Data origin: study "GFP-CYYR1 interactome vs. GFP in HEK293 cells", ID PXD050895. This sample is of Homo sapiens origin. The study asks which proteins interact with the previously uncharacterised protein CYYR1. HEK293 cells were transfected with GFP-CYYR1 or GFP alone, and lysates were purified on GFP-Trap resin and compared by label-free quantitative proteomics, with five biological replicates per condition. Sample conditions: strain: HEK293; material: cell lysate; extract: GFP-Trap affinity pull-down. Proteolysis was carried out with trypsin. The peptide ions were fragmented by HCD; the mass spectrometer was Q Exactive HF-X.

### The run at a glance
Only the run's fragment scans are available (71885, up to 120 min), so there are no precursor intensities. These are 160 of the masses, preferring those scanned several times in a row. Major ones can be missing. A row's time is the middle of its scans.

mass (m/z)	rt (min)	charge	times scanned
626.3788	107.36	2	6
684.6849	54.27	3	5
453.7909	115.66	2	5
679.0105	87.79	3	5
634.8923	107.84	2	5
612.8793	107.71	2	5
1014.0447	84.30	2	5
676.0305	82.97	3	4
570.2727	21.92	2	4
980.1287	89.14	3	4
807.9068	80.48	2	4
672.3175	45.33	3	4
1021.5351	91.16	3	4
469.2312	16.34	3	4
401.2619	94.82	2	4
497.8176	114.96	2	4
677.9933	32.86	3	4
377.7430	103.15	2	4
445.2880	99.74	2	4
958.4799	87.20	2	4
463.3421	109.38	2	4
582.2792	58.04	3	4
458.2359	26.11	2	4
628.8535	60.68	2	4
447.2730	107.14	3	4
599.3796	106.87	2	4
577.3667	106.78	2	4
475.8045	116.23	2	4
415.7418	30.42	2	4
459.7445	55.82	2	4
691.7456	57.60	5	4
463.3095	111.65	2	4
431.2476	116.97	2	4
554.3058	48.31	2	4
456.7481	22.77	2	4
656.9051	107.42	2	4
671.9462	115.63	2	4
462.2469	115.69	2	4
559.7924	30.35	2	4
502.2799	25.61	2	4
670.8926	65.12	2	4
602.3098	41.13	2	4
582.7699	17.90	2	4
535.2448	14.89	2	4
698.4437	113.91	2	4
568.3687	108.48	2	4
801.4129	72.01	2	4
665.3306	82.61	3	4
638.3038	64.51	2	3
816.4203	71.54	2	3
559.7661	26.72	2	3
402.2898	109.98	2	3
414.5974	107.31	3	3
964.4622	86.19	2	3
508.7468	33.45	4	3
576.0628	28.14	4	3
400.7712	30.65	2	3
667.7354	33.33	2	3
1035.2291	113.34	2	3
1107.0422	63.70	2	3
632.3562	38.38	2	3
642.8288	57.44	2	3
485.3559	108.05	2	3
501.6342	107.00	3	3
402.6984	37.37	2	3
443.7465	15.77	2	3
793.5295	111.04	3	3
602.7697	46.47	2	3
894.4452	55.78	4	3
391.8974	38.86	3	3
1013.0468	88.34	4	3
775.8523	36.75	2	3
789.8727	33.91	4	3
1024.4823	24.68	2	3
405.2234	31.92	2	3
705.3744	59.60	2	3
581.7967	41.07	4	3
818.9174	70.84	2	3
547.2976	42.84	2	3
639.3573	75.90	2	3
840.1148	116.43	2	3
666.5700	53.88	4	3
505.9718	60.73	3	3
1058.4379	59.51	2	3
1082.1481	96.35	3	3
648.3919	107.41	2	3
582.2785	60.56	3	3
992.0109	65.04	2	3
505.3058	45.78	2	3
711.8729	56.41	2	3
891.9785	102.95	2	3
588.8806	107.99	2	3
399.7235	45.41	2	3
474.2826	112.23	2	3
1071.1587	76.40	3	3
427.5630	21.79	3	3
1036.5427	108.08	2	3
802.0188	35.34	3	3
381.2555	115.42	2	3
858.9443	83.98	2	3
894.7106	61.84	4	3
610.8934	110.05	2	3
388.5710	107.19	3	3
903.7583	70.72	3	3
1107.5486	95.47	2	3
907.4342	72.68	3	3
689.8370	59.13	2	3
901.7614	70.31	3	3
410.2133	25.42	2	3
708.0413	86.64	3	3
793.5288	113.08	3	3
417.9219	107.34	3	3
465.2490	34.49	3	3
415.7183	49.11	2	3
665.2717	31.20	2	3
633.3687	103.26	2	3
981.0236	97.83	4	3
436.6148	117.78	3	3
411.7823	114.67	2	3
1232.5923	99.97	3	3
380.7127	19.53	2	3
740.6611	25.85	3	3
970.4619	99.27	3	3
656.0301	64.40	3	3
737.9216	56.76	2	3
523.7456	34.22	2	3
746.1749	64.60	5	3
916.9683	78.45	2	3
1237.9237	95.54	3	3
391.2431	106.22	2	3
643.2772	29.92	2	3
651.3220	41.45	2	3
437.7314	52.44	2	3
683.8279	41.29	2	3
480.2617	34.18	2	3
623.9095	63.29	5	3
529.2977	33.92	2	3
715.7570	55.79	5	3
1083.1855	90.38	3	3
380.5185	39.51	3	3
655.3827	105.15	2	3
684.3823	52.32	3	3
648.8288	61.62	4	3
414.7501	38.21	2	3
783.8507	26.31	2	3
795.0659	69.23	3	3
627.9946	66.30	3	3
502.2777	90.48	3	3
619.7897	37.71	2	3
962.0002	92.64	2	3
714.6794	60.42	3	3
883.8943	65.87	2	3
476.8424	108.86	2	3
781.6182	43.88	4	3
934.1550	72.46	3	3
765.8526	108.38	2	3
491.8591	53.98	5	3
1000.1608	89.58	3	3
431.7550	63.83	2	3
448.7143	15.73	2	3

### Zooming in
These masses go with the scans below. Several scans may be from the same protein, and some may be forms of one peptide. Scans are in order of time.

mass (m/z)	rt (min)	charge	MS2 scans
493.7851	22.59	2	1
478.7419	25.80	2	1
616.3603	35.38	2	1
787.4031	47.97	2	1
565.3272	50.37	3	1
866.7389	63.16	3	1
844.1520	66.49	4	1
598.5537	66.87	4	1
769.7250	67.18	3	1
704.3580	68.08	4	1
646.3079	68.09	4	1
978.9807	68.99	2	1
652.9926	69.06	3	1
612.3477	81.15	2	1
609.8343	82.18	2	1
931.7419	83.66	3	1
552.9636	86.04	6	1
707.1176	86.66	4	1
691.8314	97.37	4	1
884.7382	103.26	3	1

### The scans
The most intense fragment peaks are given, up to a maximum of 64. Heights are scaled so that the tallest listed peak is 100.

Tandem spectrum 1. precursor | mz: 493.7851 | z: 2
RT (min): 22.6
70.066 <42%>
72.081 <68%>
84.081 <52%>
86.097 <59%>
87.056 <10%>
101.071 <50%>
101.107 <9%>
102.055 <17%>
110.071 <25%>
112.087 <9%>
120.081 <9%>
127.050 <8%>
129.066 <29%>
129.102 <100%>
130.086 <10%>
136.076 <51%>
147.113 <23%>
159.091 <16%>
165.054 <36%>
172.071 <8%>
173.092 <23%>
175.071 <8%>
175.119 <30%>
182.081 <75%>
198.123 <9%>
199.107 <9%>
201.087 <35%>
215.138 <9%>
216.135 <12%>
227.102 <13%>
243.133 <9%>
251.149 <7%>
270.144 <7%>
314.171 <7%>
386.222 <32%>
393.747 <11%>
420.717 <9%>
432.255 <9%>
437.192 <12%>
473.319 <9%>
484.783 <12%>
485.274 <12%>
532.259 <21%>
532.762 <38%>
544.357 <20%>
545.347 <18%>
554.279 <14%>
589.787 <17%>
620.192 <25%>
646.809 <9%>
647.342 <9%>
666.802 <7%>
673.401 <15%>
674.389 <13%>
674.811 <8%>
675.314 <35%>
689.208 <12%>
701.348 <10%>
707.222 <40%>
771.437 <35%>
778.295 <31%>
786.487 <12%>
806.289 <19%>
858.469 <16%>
Annotation:
| m/z | ion |
|---|---|
| 175.119 | y1 |
| 432.255 | y4 |
| 545.347 | y5 |
| 674.389 | y6 |
| 771.437 | y7 |
| 386.222 | y7^2 |
| 858.469 | y8 |
| 216.135 | b2 |
| 198.123 | b2-H2O |
| 199.107 | b2-NH3 |
| 101.107 | a1 |
| 484.783 | parent-H2O^2 |
| 485.274 | parent-NH3^2 |
| 70.066 | Imm-P |
| 84.081 | Imm-K-NH3 |
| 86.097 | Imm-L/I |
| 102.055 | Imm-E |
| 112.087 | Imm-R-NH3 |
ID: KSPEIISGR [0.98]
From: Mitochondrial pyruvate carrier 1 (MPC1, Q9Y5U8)

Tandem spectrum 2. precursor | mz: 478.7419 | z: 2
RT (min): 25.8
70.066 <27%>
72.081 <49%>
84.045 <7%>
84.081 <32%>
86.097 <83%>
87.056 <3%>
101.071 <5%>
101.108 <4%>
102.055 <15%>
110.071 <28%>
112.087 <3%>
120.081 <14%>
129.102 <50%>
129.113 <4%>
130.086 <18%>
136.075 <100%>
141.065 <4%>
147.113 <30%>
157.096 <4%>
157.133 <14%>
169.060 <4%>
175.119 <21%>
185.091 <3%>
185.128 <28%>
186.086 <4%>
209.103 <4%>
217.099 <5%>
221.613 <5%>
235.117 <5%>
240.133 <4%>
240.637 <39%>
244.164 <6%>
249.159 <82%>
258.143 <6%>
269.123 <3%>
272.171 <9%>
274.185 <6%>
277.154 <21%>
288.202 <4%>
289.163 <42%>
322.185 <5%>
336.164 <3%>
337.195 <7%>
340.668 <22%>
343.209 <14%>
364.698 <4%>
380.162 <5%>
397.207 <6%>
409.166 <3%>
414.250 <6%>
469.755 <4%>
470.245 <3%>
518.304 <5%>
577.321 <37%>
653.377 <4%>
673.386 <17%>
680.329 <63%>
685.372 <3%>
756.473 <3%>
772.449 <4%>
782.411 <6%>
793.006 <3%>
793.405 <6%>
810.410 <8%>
Annotation:
| m/z | ion |
|---|---|
| 175.119 | y1 |
| 272.171 | y2 |
| 343.209 | y3 |
| 240.637 | y4^2 |
| 577.321 | y5 |
| 289.163 | y5^2 |
| 680.329 | y6 |
| 340.668 | y6^2 |
| 793.405 | y7 |
| 397.207 | y7^2 |
| 277.154 | b2 |
| 380.162 | b3 |
| 249.159 | a2 |
| 209.103 | int HA |
| 217.099 | int IC |
| 235.117 | int PH |
| 409.166 | int CPHA |
| 70.066 | Imm-P |
| 86.097 | Imm-L/I |
| 110.071 | Imm-H |
| 112.087 | Imm-R-NH3 |
| 129.113 | Imm-R |
| 136.075 | Imm-Y |
ID: YICPHAPR [0.99]
From: Acyl-protein thioesterase 2 (LYPLA2, O95372)

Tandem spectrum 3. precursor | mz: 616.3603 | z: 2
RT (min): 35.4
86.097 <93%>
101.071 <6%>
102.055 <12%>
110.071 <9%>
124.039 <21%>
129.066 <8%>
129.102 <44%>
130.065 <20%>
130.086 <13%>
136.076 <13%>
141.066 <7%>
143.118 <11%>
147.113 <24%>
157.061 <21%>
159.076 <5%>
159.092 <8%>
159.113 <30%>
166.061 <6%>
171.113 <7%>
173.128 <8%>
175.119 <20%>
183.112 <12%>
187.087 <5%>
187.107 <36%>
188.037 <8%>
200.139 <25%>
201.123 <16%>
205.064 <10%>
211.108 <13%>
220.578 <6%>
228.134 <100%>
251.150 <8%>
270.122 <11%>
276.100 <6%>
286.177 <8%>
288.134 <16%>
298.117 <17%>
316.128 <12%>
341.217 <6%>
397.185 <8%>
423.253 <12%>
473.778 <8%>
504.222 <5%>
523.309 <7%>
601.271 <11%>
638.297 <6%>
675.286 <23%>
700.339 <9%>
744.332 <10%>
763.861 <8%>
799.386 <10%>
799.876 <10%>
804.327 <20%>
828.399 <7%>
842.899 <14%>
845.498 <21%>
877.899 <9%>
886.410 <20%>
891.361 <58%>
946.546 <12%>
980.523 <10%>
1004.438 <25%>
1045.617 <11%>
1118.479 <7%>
Annotation:
| m/z | ion |
|---|---|
| 147.113 | y1 |
| 845.498 | y7 |
| 423.253 | y7^2 |
| 946.546 | y8 |
| 473.778 | y8^2 |
| 1045.617 | y9 |
| 523.309 | y9^2 |
| 187.107 | b2 |
| 286.177 | b3 |
| 129.102 | y1-H2O |
| 130.086 | y1-NH3 |
| 159.113 | a2 |
| 101.071 | Imm-Q |
ID: SVVTPARVQFK [0.90]
From: Acyl-protein thioesterase 2 (LYPLA2, O95372)
Probable co-eluting peptide: INISEGNCPER, charge 2, m/z 616.29; its peaks: y1 175.119, b2 228.134, b3 341.217, y4 504.222, y6 675.286, y7 804.327, y8 891.361

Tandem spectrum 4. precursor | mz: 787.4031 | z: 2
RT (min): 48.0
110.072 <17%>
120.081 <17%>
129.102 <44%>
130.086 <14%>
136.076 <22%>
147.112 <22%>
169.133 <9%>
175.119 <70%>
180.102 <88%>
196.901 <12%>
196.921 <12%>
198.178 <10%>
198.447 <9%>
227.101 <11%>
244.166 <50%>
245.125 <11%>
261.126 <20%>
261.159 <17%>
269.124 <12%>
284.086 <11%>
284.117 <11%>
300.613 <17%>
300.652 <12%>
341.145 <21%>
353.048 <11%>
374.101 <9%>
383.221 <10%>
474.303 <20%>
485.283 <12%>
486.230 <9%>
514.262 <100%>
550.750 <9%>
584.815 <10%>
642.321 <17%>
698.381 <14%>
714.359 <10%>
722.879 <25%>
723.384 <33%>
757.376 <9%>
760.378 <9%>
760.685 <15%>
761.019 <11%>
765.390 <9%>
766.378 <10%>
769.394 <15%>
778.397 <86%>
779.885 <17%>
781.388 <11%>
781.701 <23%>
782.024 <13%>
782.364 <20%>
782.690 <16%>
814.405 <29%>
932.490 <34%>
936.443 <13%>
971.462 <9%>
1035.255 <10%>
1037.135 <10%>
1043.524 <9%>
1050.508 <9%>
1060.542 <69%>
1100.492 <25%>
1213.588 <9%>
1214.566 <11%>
Annotation:
| m/z | ion |
|---|---|
| 175.119 | y1 |
| 474.303 | y4 |
| 932.490 | y8 |
| 1060.542 | y9 |
| 722.879 | y12^2 |
| 514.262 | b4 |
| 642.321 | b5 |
| 971.462 | b8 |
| 486.230 | b8^2 |
| 1100.492 | b9 |
| 550.750 | b9^2 |
| 1213.588 | b10 |
| 245.125 | y2-NH3 |
| 1043.524 | y9-NH3 |
| 269.124 | b2-NH3 |
| 778.397 | parent-H2O^2 |
| 341.145 | int DQP |
| 723.384 | y12^2 isotope |
ID: ERLDQPMTEIVSR [0.99]
From: Ubiquitin-like modifier-activating enzyme 1 (UBA1, P22314)

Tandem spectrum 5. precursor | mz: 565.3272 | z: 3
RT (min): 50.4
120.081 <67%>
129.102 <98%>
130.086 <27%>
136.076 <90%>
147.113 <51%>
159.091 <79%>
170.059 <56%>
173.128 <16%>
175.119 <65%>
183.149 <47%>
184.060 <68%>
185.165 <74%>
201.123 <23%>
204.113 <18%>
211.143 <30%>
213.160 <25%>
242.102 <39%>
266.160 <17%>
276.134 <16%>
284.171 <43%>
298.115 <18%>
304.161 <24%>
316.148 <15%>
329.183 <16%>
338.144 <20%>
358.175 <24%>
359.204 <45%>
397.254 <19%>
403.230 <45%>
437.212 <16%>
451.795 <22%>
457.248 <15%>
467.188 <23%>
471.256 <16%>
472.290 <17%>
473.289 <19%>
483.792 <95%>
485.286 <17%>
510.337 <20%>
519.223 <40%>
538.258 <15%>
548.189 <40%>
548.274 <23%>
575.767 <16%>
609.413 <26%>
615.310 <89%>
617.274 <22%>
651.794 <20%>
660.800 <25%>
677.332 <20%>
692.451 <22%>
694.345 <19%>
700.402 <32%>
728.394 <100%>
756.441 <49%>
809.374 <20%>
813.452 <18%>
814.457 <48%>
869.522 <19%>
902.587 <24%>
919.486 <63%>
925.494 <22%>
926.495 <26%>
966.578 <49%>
Annotation:
| m/z | ion |
|---|---|
| 147.113 | y1 |
| 284.171 | y2 |
| 397.254 | y3 |
| 510.337 | y4 |
| 609.413 | y5 |
| 756.441 | y6 |
| 869.522 | y7 |
| 966.578 | y8 |
| 483.792 | y8^2 |
| 329.183 | b3 |
| 471.256 | b5 |
| 615.310 | b7 |
| 728.394 | b8 |
| 129.102 | y1-H2O |
| 130.086 | y1-NH3 |
| 266.160 | y2-H2O |
| 451.795 | y8-CH4SO^2 |
| 457.248 | int PLM[+15.9949]V |
ID: KEAAASGLPLM[+15.9949]VIIHK [0.99]
From: Thioredoxin domain-containing protein 12 (TXNDC12, O95881)

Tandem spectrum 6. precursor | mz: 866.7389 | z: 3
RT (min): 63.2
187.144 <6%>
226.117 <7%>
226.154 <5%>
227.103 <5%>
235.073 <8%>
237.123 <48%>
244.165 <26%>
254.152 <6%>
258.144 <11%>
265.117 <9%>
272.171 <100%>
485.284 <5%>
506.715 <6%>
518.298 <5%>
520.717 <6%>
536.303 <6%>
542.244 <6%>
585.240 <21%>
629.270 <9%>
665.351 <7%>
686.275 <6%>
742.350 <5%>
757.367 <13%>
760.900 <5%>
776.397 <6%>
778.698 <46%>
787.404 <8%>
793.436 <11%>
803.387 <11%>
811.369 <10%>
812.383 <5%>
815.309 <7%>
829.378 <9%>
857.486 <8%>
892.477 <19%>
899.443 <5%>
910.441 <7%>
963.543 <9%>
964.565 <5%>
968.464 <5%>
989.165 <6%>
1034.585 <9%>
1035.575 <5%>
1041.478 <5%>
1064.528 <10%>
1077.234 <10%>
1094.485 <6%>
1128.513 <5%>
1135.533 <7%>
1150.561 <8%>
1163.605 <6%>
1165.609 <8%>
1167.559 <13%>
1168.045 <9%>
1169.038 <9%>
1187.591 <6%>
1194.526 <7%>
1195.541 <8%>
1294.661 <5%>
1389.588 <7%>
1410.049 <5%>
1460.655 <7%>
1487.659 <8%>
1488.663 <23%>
Annotation:
| m/z | ion |
|---|---|
| 536.303 | y4 |
| 665.351 | y5 |
| 793.436 | y6 |
| 963.543 | y8 |
| 1034.585 | y9 |
| 1165.609 | y10 |
| 1294.661 | y11 |
| 1167.559 | y21^2 |
| 778.698 | y21^3 |
| 265.117 | b2 |
| 258.144 | y2-H2O |
| 518.298 | y4-H2O |
| 803.387 | y14-NH3^2 |
| 237.123 | a2 |
ID: TYPGVM[+15.9949]HSSCPQEMAAVKEFLEK [0.85]
From: Acyl-protein thioesterase 2 (LYPLA2, O95372)

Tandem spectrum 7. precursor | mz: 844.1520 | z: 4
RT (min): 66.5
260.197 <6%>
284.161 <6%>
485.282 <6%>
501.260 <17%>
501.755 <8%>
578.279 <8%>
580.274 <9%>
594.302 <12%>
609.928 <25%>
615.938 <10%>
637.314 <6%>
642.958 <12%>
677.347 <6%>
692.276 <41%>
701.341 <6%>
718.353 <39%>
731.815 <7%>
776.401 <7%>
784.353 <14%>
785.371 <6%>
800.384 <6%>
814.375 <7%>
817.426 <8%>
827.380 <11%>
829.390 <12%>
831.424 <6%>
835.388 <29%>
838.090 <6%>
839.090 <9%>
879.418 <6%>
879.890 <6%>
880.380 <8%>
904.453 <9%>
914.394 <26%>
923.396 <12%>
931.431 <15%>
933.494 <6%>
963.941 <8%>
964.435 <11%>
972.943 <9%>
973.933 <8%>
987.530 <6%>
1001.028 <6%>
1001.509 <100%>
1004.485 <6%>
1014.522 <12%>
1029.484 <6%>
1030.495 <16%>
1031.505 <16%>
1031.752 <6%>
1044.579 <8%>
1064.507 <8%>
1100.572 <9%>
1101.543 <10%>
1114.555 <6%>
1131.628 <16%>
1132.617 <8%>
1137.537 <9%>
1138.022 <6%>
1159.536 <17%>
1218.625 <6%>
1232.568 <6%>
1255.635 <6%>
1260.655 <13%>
Annotation:
| m/z | ion |
|---|---|
| 718.353 | y7 |
| 817.426 | y8 |
| 904.453 | y9 |
| 1001.509 | y10 |
| 501.260 | y10^2 |
| 1100.572 | y11 |
| 692.276 | b6 |
| 731.815 | b14^2 |
| 879.890 | b17^2 |
| 923.396 | b18^2 |
| 615.938 | b18^3 |
| 972.943 | b19^2 |
| 1029.484 | b20^2 |
| 1137.537 | b22^2 |
| 701.341 | y7-NH3 |
| 800.384 | y8-NH3 |
| 594.302 | b6-H3PO4 |
| 914.394 | b18-H2O^2 |
| 963.941 | b19-H2O^2 |
| 964.435 | b19-NH3^2 |
| 284.161 | int VPS |
ID: RVS[+79.9663]GPDPKPGSNCSPAQSVLSEVPSVPTNGMAK [0.80]
From: Ubiquitin-like modifier-activating enzyme 1 (UBA1, P22314), if the peptide is right

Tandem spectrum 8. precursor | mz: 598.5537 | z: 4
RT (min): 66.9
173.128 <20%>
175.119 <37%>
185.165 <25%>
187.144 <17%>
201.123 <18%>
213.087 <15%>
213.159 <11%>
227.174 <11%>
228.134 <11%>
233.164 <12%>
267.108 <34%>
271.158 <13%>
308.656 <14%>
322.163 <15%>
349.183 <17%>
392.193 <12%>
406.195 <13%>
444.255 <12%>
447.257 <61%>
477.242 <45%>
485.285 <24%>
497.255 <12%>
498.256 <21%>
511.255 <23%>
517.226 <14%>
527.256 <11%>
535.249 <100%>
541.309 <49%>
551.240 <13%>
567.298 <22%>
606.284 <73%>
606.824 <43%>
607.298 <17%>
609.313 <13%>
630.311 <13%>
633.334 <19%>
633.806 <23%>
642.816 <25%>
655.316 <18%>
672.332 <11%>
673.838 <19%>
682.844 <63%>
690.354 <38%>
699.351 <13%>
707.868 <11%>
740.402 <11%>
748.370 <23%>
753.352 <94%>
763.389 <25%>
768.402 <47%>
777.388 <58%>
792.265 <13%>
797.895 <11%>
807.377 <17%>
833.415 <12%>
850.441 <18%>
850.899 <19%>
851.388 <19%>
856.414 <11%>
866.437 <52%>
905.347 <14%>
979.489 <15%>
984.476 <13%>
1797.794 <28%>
Annotation:
| m/z | ion |
|---|---|
| 175.119 | y1 |
| 349.183 | y3 |
| 477.242 | y4 |
| 606.284 | y5 |
| 753.352 | y6 |
| 866.437 | y7 |
| 267.108 | b2 |
| 527.256 | b4 |
| 655.316 | b6 |
| 768.402 | b7 |
| 642.816 | b12^2 |
| 699.351 | b13^2 |
| 763.389 | b14^2 |
| 497.255 | b9-H2O^2 |
| 633.806 | b12-H2O^2 |
| 690.354 | b13-H2O^2 |
ID: HELFAGIKDGESLQLFEQSSR [0.99]
From: Phenylalanine--tRNA ligase, mitochondrial (FARS2, O95363)

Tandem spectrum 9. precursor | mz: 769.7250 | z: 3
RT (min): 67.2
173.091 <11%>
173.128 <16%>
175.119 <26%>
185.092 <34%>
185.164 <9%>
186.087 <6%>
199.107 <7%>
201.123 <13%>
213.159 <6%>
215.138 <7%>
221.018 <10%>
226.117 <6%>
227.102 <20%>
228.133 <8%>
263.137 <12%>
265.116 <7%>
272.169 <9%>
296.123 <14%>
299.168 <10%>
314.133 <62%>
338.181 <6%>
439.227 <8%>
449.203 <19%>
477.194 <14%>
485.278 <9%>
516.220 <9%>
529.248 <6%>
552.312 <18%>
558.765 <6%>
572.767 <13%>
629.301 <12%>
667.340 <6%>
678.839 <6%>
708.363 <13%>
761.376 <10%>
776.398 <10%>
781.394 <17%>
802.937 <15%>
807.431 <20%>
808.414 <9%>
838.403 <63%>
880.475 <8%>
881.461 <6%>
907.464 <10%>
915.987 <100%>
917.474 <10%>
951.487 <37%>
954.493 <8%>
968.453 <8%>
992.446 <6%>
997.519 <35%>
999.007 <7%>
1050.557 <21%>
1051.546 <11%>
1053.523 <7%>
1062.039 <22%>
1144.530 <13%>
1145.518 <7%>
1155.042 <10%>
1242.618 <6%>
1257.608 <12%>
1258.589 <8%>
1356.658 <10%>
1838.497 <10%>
Annotation:
| m/z | ion |
|---|---|
| 175.119 | y1 |
| 338.181 | y2 |
| 439.227 | y3 |
| 552.312 | y4 |
| 667.340 | y5 |
| 781.394 | y6 |
| 838.403 | y7 |
| 951.487 | y8 |
| 1050.557 | y9 |
| 802.937 | y14^2 |
| 915.987 | y16^2 |
| 997.519 | y17^2 |
| 1062.039 | y18^2 |
| 708.363 | y18^3 |
| 185.092 | b2 |
| 314.133 | b3 |
| 477.194 | b4 |
| 516.220 | b9^2 |
| 1144.530 | b10 |
| 572.767 | b10^2 |
| 1257.608 | b11 |
| 629.301 | b11^2 |
| 1356.658 | b12 |
| 678.839 | b12^2 |
| 907.464 | y16-NH3^2 |
| 1053.523 | y18-NH3^2 |
| 296.123 | b3-H2O |
| 449.203 | a4 |
| 185.164 | int IV-CO |
| 199.107 | int PE-CO |
| 213.159 | int IV |
| 215.138 | int IT |
| 227.102 | int PE |
| 265.116 | int TY |
ID: SPEYPEGRDIIVIGNDITYR [0.99]
From: Acetyl-CoA carboxylase 1 (ACACA, Q13085)

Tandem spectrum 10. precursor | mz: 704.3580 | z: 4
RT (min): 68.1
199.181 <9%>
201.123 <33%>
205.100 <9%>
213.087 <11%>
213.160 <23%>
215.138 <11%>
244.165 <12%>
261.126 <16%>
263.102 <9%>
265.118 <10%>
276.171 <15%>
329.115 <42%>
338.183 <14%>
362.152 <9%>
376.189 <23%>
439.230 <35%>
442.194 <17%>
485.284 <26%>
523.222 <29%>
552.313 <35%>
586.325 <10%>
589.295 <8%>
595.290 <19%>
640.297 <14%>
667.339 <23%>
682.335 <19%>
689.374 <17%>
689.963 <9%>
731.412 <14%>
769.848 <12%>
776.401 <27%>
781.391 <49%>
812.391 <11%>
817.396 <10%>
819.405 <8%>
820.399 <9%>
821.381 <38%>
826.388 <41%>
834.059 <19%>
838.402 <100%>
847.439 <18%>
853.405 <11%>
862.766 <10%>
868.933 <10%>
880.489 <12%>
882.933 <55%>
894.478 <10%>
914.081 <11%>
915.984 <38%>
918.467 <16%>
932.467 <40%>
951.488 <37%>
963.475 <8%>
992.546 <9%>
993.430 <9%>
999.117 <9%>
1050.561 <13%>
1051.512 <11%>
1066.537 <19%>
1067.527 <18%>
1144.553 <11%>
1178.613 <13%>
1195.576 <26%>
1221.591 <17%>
Compared with scan 9, this peptide measures about 507.25 Da heavier. Shared peaks include that scan's y3, y4, y5, y6, y7, y8, y9 and y16^2. Shifted by that mass, divided by the ion's charge: that scan's b3 to 821.381 (b7 here), b9^2 to 769.848 (b13^2 here), b10^2 to 826.388 (b14^2 here), b11^2 to 882.933 (b15^2 here), b12^2 to 932.467 (b16^2 here).
Annotation:
| m/z | ion |
|---|---|
| 338.183 | y2 |
| 439.230 | y3 |
| 552.313 | y4 |
| 667.339 | y5 |
| 781.391 | y6 |
| 838.402 | y7 |
| 951.488 | y8 |
| 1050.561 | y9 |
| 915.984 | y16^2 |
| 595.290 | b5 |
| 821.381 | b7 |
| 769.848 | b13^2 |
| 826.388 | b14^2 |
| 882.933 | b15^2 |
| 932.467 | b16^2 |
| 820.399 | y7-H2O |
| 362.152 | b3-H2O |
| 817.396 | b14-H2O^2 |
| 205.100 | a2 |
| 213.160 | int IV |
| 215.138 | int IT |
| 265.118 | int TY |
| 276.171 | int FK |
ID: MTFKSPEYPEGRDIIVIGNDITYR [0.99]
From: Acetyl-CoA carboxylase 1 (ACACA, Q13085)

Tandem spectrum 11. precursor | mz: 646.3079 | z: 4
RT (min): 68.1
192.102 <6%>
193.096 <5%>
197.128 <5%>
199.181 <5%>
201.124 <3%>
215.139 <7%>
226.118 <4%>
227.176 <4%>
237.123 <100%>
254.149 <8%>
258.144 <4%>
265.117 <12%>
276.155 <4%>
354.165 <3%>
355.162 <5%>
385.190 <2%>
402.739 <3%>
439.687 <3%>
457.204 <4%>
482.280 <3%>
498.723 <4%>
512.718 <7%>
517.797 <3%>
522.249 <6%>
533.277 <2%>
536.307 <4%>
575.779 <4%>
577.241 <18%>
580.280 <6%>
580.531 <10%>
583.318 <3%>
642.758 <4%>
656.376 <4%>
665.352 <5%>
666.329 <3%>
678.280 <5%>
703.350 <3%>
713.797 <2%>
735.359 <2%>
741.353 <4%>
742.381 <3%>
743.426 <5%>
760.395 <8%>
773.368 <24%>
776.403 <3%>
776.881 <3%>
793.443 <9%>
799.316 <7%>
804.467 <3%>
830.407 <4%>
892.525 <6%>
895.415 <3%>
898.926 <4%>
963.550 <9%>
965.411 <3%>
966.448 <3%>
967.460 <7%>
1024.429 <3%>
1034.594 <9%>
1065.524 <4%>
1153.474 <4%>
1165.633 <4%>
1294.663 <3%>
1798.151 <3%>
Against scan 6, this peptide measures about 15.99 Da lighter. Recurring here: that scan's b2, y4, y5, y6, y8, y9, y10 and y11. Shifted by that mass, divided by the ion's charge: scan 6's y21^3 to 773.368.
Annotation:
| m/z | ion |
|---|---|
| 276.155 | y2 |
| 536.307 | y4 |
| 665.352 | y5 |
| 793.443 | y6 |
| 892.525 | y7 |
| 963.550 | y8 |
| 482.280 | y8^2 |
| 1034.594 | y9 |
| 517.797 | y9^2 |
| 1165.633 | y10 |
| 583.318 | y10^2 |
| 1294.663 | y11 |
| 760.395 | y13^2 |
| 898.926 | y16^2 |
| 967.460 | y17^2 |
| 773.368 | y21^3 |
| 580.280 | y21^4 |
| 265.117 | b2 |
| 258.144 | y2-H2O |
| 703.350 | y12-NH3^2 |
| 237.123 | a2 |
| 226.118 | int PQ |
| 254.149 | int PGV |
| 355.162 | int PQE |
| 385.190 | int PGVM |
| 522.249 | int PGVMH |
| 580.531 | y21^4 isotope |
ID: TYPGVMHSSCPQEMAAVKEFLEK [0.99]
From: Acyl-protein thioesterase 2 (LYPLA2, O95372)

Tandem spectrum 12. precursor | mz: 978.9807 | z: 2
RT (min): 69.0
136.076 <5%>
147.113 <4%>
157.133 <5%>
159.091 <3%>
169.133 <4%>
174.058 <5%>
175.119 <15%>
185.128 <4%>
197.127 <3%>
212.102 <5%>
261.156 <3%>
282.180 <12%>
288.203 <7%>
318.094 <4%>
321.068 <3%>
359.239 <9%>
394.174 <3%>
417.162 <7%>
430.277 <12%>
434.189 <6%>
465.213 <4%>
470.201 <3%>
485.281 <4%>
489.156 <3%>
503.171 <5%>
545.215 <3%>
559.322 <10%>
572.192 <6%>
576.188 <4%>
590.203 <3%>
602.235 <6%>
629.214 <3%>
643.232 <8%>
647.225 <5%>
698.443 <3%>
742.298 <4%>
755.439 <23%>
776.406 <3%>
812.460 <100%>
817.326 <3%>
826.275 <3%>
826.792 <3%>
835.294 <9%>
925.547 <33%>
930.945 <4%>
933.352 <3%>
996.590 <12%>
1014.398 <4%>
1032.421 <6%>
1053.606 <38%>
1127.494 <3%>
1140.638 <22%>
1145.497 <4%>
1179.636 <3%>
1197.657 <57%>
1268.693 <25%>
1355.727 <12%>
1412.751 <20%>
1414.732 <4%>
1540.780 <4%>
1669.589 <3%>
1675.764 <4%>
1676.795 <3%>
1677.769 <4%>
Annotation:
| m/z | ion |
|---|---|
| 147.113 | y1 |
| 925.547 | y8 |
| 996.590 | y9 |
| 1053.606 | y10 |
| 1032.421 | b10 |
| 136.076 | Imm-Y |
ID: LQDEEASMGASYSKSLIK [0.60]; alternatively KMMHYFSQRTSEAAIR picked at isotope +1 [0.10]
The fragments do not clearly separate these candidates.
From: Fanconi anemia group D2 protein (FANCD2, Q9BXW9), if the peptide is right

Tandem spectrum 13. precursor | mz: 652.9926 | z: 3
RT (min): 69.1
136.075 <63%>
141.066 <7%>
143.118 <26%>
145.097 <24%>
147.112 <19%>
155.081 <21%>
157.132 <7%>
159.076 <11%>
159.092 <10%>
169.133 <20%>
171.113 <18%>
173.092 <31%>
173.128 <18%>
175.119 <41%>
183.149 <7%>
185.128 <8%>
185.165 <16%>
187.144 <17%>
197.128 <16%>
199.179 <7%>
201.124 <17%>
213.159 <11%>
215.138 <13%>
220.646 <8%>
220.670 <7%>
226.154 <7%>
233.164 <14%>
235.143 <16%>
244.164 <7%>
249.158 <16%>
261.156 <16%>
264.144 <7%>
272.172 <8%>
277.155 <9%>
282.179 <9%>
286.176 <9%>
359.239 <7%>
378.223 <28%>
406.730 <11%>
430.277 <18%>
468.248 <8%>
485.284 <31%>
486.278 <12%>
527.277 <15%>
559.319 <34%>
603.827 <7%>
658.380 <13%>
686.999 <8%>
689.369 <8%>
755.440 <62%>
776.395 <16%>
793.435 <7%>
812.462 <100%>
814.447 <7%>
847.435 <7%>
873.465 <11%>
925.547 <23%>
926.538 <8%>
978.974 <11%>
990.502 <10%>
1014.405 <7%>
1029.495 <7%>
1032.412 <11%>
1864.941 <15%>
Annotation:
| m/z | ion |
|---|---|
| 147.112 | y1 |
| 187.144 | y3^2 |
| 925.547 | y8 |
| 1032.412 | b10 |
| 1014.405 | b10-H2O |
| 136.075 | Imm-Y |
ID: LQDEEASMGASYSKSLIK [0.40]; alternatively KMMHYFSQRTSEAAIR picked at isotope +1 [0.25]
The fragments do not clearly separate these candidates.
From: Fanconi anemia group D2 protein (FANCD2, Q9BXW9), if the peptide is right

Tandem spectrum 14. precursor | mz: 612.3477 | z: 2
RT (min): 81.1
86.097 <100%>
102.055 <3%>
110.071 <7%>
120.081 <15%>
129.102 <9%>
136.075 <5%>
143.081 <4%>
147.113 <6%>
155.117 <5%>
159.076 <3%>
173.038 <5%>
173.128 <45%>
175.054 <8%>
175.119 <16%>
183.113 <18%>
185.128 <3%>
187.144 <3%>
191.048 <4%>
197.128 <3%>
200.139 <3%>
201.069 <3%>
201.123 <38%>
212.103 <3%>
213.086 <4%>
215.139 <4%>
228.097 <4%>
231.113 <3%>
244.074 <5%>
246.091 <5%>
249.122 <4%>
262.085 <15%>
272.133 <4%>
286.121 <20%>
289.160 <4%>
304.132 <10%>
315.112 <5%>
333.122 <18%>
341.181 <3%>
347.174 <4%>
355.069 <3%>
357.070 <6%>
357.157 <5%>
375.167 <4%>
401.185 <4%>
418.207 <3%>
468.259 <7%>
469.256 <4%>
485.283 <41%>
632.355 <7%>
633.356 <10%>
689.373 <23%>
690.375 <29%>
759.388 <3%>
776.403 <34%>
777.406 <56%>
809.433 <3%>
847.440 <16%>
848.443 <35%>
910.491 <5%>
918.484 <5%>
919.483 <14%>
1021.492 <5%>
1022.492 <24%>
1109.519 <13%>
Annotation:
| m/z | ion |
|---|---|
| 147.113 | y1 |
| 809.433 | y7 |
| 910.491 | y8 |
| 201.123 | b2 |
| 129.102 | y1-H2O |
| 200.139 | y2-H2O |
| 183.113 | b2-H2O |
| 173.128 | a2 |
| 86.097 | Imm-L/I |
| 136.075 | Imm-Y |
ID: SLLTDYISLAK [0.90]
From: Fanconi anemia group A protein (FANCA, O15360)

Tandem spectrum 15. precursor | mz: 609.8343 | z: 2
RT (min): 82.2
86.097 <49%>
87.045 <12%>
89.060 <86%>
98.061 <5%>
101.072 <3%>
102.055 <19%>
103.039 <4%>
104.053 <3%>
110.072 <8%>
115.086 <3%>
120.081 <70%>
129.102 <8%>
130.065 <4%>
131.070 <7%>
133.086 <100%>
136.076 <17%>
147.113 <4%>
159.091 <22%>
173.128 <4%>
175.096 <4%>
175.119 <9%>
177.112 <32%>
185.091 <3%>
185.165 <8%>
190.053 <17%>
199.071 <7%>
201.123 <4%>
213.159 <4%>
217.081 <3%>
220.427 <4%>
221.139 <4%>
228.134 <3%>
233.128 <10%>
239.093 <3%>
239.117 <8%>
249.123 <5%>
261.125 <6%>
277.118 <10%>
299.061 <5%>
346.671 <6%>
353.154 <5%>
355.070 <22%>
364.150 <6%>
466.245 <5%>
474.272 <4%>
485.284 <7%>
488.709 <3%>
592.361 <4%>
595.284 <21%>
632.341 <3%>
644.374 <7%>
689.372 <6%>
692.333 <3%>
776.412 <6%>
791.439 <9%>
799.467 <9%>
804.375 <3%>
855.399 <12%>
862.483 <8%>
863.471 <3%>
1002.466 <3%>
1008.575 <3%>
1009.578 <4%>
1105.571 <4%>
Annotation:
| m/z | ion |
|---|---|
| 175.119 | y1 |
| 474.272 | y4 |
| 644.374 | y6 |
| 791.439 | y7 |
| 862.483 | y8 |
| 1105.571 | y10 |
| 228.134 | int GLG |
| 86.097 | Imm-L/I |
| 102.055 | Imm-E |
| 120.081 | Imm-F |
| 159.091 | Imm-W |
ID: IGWAFGLGLER [0.99]
From: Phenylalanine--tRNA ligase, mitochondrial (FARS2, O95363)

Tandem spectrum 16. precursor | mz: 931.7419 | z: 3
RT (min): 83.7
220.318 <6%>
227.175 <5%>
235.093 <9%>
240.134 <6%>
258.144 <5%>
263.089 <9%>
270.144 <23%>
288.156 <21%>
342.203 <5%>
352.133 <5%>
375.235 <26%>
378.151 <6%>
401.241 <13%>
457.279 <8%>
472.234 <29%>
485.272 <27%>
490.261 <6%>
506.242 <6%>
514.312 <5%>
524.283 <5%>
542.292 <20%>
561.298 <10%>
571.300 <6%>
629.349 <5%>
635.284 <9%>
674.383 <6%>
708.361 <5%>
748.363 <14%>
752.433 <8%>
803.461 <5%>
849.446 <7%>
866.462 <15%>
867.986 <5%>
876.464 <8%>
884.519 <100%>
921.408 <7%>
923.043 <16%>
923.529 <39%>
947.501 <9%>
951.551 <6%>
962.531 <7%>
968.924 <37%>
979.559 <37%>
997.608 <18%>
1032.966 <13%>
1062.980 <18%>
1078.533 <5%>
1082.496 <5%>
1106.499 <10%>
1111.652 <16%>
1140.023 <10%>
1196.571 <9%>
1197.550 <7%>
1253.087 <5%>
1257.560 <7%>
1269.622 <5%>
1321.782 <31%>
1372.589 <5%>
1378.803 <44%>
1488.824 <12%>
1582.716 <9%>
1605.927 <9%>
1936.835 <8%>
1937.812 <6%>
Annotation:
| m/z | ion |
|---|---|
| 472.234 | y4 |
| 571.300 | y5 |
| 708.361 | y6 |
| 1257.560 | y11 |
| 1372.589 | y12 |
| 1582.716 | y14 |
| 921.408 | y17^2 |
| 1062.980 | y19^2 |
| 1106.499 | y20^2 |
| 263.089 | b2 |
| 235.093 | a2 |
ID: MMYGVSPWGDSPIDFEDSAHVPCPR [0.90]
From: Acetyl-CoA carboxylase 1 (ACACA, Q13085)

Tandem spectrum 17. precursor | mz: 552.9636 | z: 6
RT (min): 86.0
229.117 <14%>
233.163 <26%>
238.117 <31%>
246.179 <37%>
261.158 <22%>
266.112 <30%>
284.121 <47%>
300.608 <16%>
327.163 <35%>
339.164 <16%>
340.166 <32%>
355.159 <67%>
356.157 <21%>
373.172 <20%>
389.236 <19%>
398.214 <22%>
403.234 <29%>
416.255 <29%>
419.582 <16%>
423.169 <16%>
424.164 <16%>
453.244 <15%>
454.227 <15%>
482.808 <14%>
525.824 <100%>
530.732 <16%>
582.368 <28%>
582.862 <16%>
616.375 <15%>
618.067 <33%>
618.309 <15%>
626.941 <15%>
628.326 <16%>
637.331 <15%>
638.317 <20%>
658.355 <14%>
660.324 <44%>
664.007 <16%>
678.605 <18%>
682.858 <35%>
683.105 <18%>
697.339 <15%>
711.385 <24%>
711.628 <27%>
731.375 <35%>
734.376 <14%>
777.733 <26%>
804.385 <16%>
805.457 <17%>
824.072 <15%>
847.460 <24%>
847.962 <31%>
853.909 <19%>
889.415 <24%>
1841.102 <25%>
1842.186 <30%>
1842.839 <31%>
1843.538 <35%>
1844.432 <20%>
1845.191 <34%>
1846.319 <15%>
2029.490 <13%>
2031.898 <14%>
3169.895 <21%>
Annotation:
| m/z | ion |
|---|---|
| 246.179 | y2 |
| 525.824 | y9^2 |
| 582.368 | y10^2 |
| 847.460 | y15^2 |
| 777.733 | y22^3 |
| 373.172 | b4 |
| 284.121 | b3-H2O |
| 355.159 | b4-H2O |
| 454.227 | b5-H2O |
| 398.214 | int FLH |
| 847.962 | y15^2 isotope |
ID: ETAAVIFLHGLGDTGHSWADALSTIRLPHVK [0.60]
From: Acyl-protein thioesterase 2 (LYPLA2, O95372), if the peptide is right

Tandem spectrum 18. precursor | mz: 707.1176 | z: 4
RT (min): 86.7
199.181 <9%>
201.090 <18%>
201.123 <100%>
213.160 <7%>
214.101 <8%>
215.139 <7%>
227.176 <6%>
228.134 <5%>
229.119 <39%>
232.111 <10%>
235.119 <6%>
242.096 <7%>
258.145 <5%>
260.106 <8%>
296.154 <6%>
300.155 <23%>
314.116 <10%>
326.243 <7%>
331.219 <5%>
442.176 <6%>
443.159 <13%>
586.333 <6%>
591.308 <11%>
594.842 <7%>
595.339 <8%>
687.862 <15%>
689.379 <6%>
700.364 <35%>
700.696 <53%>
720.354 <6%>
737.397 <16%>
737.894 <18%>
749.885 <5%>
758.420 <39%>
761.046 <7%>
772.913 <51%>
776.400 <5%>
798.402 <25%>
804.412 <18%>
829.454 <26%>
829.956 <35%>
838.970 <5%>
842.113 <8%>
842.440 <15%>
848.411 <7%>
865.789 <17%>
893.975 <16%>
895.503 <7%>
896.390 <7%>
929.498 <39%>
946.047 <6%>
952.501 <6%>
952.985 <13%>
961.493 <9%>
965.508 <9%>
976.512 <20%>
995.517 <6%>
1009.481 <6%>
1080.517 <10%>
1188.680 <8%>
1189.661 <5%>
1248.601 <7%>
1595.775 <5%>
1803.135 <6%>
Annotation:
| m/z | ion |
|---|---|
| 689.379 | y7 |
| 1188.680 | y11 |
| 594.842 | y11^2 |
| 758.420 | y14^2 |
| 965.508 | y18^2 |
| 804.412 | y22^3 |
| 842.113 | y23^3 |
| 865.789 | y24^3 |
| 229.119 | b2 |
| 300.155 | b3 |
| 1080.517 | b10 |
| 258.145 | y2-H2O |
| 586.333 | y11-NH3^2 |
| 201.123 | a2 |
| 595.339 | y11^2 isotope |
| 842.440 | y23^3 isotope |
ID: DLAILQCHGELDPMVPVRFGALTAEK picked at isotope +2 [0.90]
From: Acyl-protein thioesterase 2 (LYPLA2, O95372)

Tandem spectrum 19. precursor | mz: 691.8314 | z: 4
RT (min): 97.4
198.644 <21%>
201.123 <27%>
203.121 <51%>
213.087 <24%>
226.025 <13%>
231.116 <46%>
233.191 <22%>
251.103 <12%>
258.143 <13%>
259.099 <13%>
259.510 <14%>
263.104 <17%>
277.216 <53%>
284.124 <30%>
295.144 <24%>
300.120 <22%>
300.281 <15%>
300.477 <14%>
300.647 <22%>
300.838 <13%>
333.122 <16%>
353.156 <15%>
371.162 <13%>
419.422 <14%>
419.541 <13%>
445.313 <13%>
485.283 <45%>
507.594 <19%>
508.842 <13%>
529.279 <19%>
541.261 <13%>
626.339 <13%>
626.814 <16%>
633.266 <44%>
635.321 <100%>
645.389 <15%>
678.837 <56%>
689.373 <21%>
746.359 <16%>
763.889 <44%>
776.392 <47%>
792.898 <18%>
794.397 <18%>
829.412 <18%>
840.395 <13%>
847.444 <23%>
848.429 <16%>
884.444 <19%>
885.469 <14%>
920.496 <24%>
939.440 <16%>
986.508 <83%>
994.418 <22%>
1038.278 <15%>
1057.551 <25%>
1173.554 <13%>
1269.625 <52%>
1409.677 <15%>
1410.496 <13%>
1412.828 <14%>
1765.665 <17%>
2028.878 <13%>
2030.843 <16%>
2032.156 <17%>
Annotation:
| m/z | ion |
|---|---|
| 445.313 | y4 |
| 645.389 | y6 |
| 986.508 | y9 |
| 1057.551 | y10 |
| 529.279 | y10^2 |
| 1269.625 | y12 |
| 635.321 | y12^2 |
| 678.837 | y13^2 |
| 763.889 | y15^2 |
| 829.412 | y16^2 |
| 231.116 | b2 |
| 994.418 | b8 |
| 626.814 | y12-NH3^2 |
| 203.121 | a2 |
| 258.143 | int GLS |
| 284.124 | int PDA |
| 300.120 | int SPD |
| 633.266 | int PSWFD |
ID: MVMPSWFDLMGLSPDAPEDEAGIKK [0.90]
From: Acyl-protein thioesterase 2 (LYPLA2, O95372)

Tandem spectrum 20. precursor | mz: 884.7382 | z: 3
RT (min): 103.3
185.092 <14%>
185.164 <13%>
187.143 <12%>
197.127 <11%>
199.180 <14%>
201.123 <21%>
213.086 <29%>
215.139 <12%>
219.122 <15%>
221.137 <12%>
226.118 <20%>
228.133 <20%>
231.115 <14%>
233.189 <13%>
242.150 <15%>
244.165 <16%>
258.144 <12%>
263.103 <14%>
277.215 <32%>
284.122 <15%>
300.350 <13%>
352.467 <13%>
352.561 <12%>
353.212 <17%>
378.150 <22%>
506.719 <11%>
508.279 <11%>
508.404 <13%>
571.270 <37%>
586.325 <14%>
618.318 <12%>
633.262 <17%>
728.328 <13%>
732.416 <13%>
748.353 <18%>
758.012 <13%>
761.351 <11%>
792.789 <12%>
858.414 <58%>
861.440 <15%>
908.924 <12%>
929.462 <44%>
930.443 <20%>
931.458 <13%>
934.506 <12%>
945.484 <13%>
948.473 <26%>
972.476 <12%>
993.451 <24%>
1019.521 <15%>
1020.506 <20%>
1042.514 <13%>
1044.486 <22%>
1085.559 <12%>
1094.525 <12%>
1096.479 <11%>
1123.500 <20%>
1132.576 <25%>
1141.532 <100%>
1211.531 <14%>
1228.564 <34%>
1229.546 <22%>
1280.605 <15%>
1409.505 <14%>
Annotation:
| m/z | ion |
|---|---|
| 858.414 | y8 |
| 929.462 | y9 |
| 1044.486 | y10 |
| 1141.532 | y11 |
| 571.270 | y11^2 |
| 1228.564 | y12 |
| 1211.531 | y22^2 |
| 231.115 | b2 |
| 378.150 | b3 |
| 1123.500 | b9 |
| 242.150 | int AGI |
| 258.144 | int GLS |
| 284.122 | int PDA |
| 633.262 | int PSWFD |
ID: MVM[+15.9949]PSWFDLMGLSPDAPEDEAGIK [0.85]
From: Acyl-protein thioesterase 2 (LYPLA2, O95372)

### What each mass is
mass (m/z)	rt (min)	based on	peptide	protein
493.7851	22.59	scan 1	KSPEIISGR	MPC1
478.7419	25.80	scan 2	YICPHAPR	LYPLA2
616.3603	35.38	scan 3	SVVTPARVQFK	LYPLA2
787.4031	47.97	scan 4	ERLDQPMTEIVSR	UBA1
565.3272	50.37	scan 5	KEAAASGLPLM[+15.9949]VIIHK	TXNDC12
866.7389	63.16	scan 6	TYPGVM[+15.9949]HSSCPQEMAAVKEFLEK	LYPLA2
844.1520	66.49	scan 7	RVS[+79.9663]GPDPKPGSNCSPAQSVLSEVPSVPTNGMAK (uncertain)	UBA1, if the peptide is right
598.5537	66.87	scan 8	HELFAGIKDGESLQLFEQSSR	FARS2
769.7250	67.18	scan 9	SPEYPEGRDIIVIGNDITYR	ACACA
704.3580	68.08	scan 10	MTFKSPEYPEGRDIIVIGNDITYR	ACACA
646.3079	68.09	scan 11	TYPGVMHSSCPQEMAAVKEFLEK	LYPLA2
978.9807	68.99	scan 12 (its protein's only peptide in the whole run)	LQDEEASMGASYSKSLIK (uncertain)	FANCD2, if the peptide is right (rests on one peptide)
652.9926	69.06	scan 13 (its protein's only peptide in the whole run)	LQDEEASMGASYSKSLIK (only a guess)	FANCD2, if the peptide is right (rests on one peptide)
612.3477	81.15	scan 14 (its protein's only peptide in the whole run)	SLLTDYISLAK	FANCA (rests on one peptide)
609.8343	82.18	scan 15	IGWAFGLGLER	FARS2
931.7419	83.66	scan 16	MMYGVSPWGDSPIDFEDSAHVPCPR	ACACA
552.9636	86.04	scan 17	ETAAVIFLHGLGDTGHSWADALSTIRLPHVK (uncertain)	LYPLA2, if the peptide is right
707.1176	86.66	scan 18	DLAILQCHGELDPMVPVRFGALTAEK picked at isotope +2	LYPLA2
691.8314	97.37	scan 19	MVMPSWFDLMGLSPDAPEDEAGIKK	LYPLA2
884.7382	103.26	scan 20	MVM[+15.9949]PSWFDLMGLSPDAPEDEAGIK	LYPLA2

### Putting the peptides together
- Scans 2, 3, 6, 11, 18, 19 and 20: 6 peptides of Acyl-protein thioesterase 2 (LYPLA2, O95372). These scans cover residues 54-61, 70-94, 165-190 and 193-226 of its 231 residues. Scan 17 may belong here too.
- Scans 8 and 15: 2 peptides of Phenylalanine--tRNA ligase, mitochondrial (FARS2, O95363). These scans cover residues 203-223 and 308-318 of its 451 residues.
- Scans 9, 10 and 16: 3 peptides of Acetyl-CoA carboxylase 1 (ACACA, Q13085). These scans cover residues 478-502 and 1664-1687 of its 2346 residues.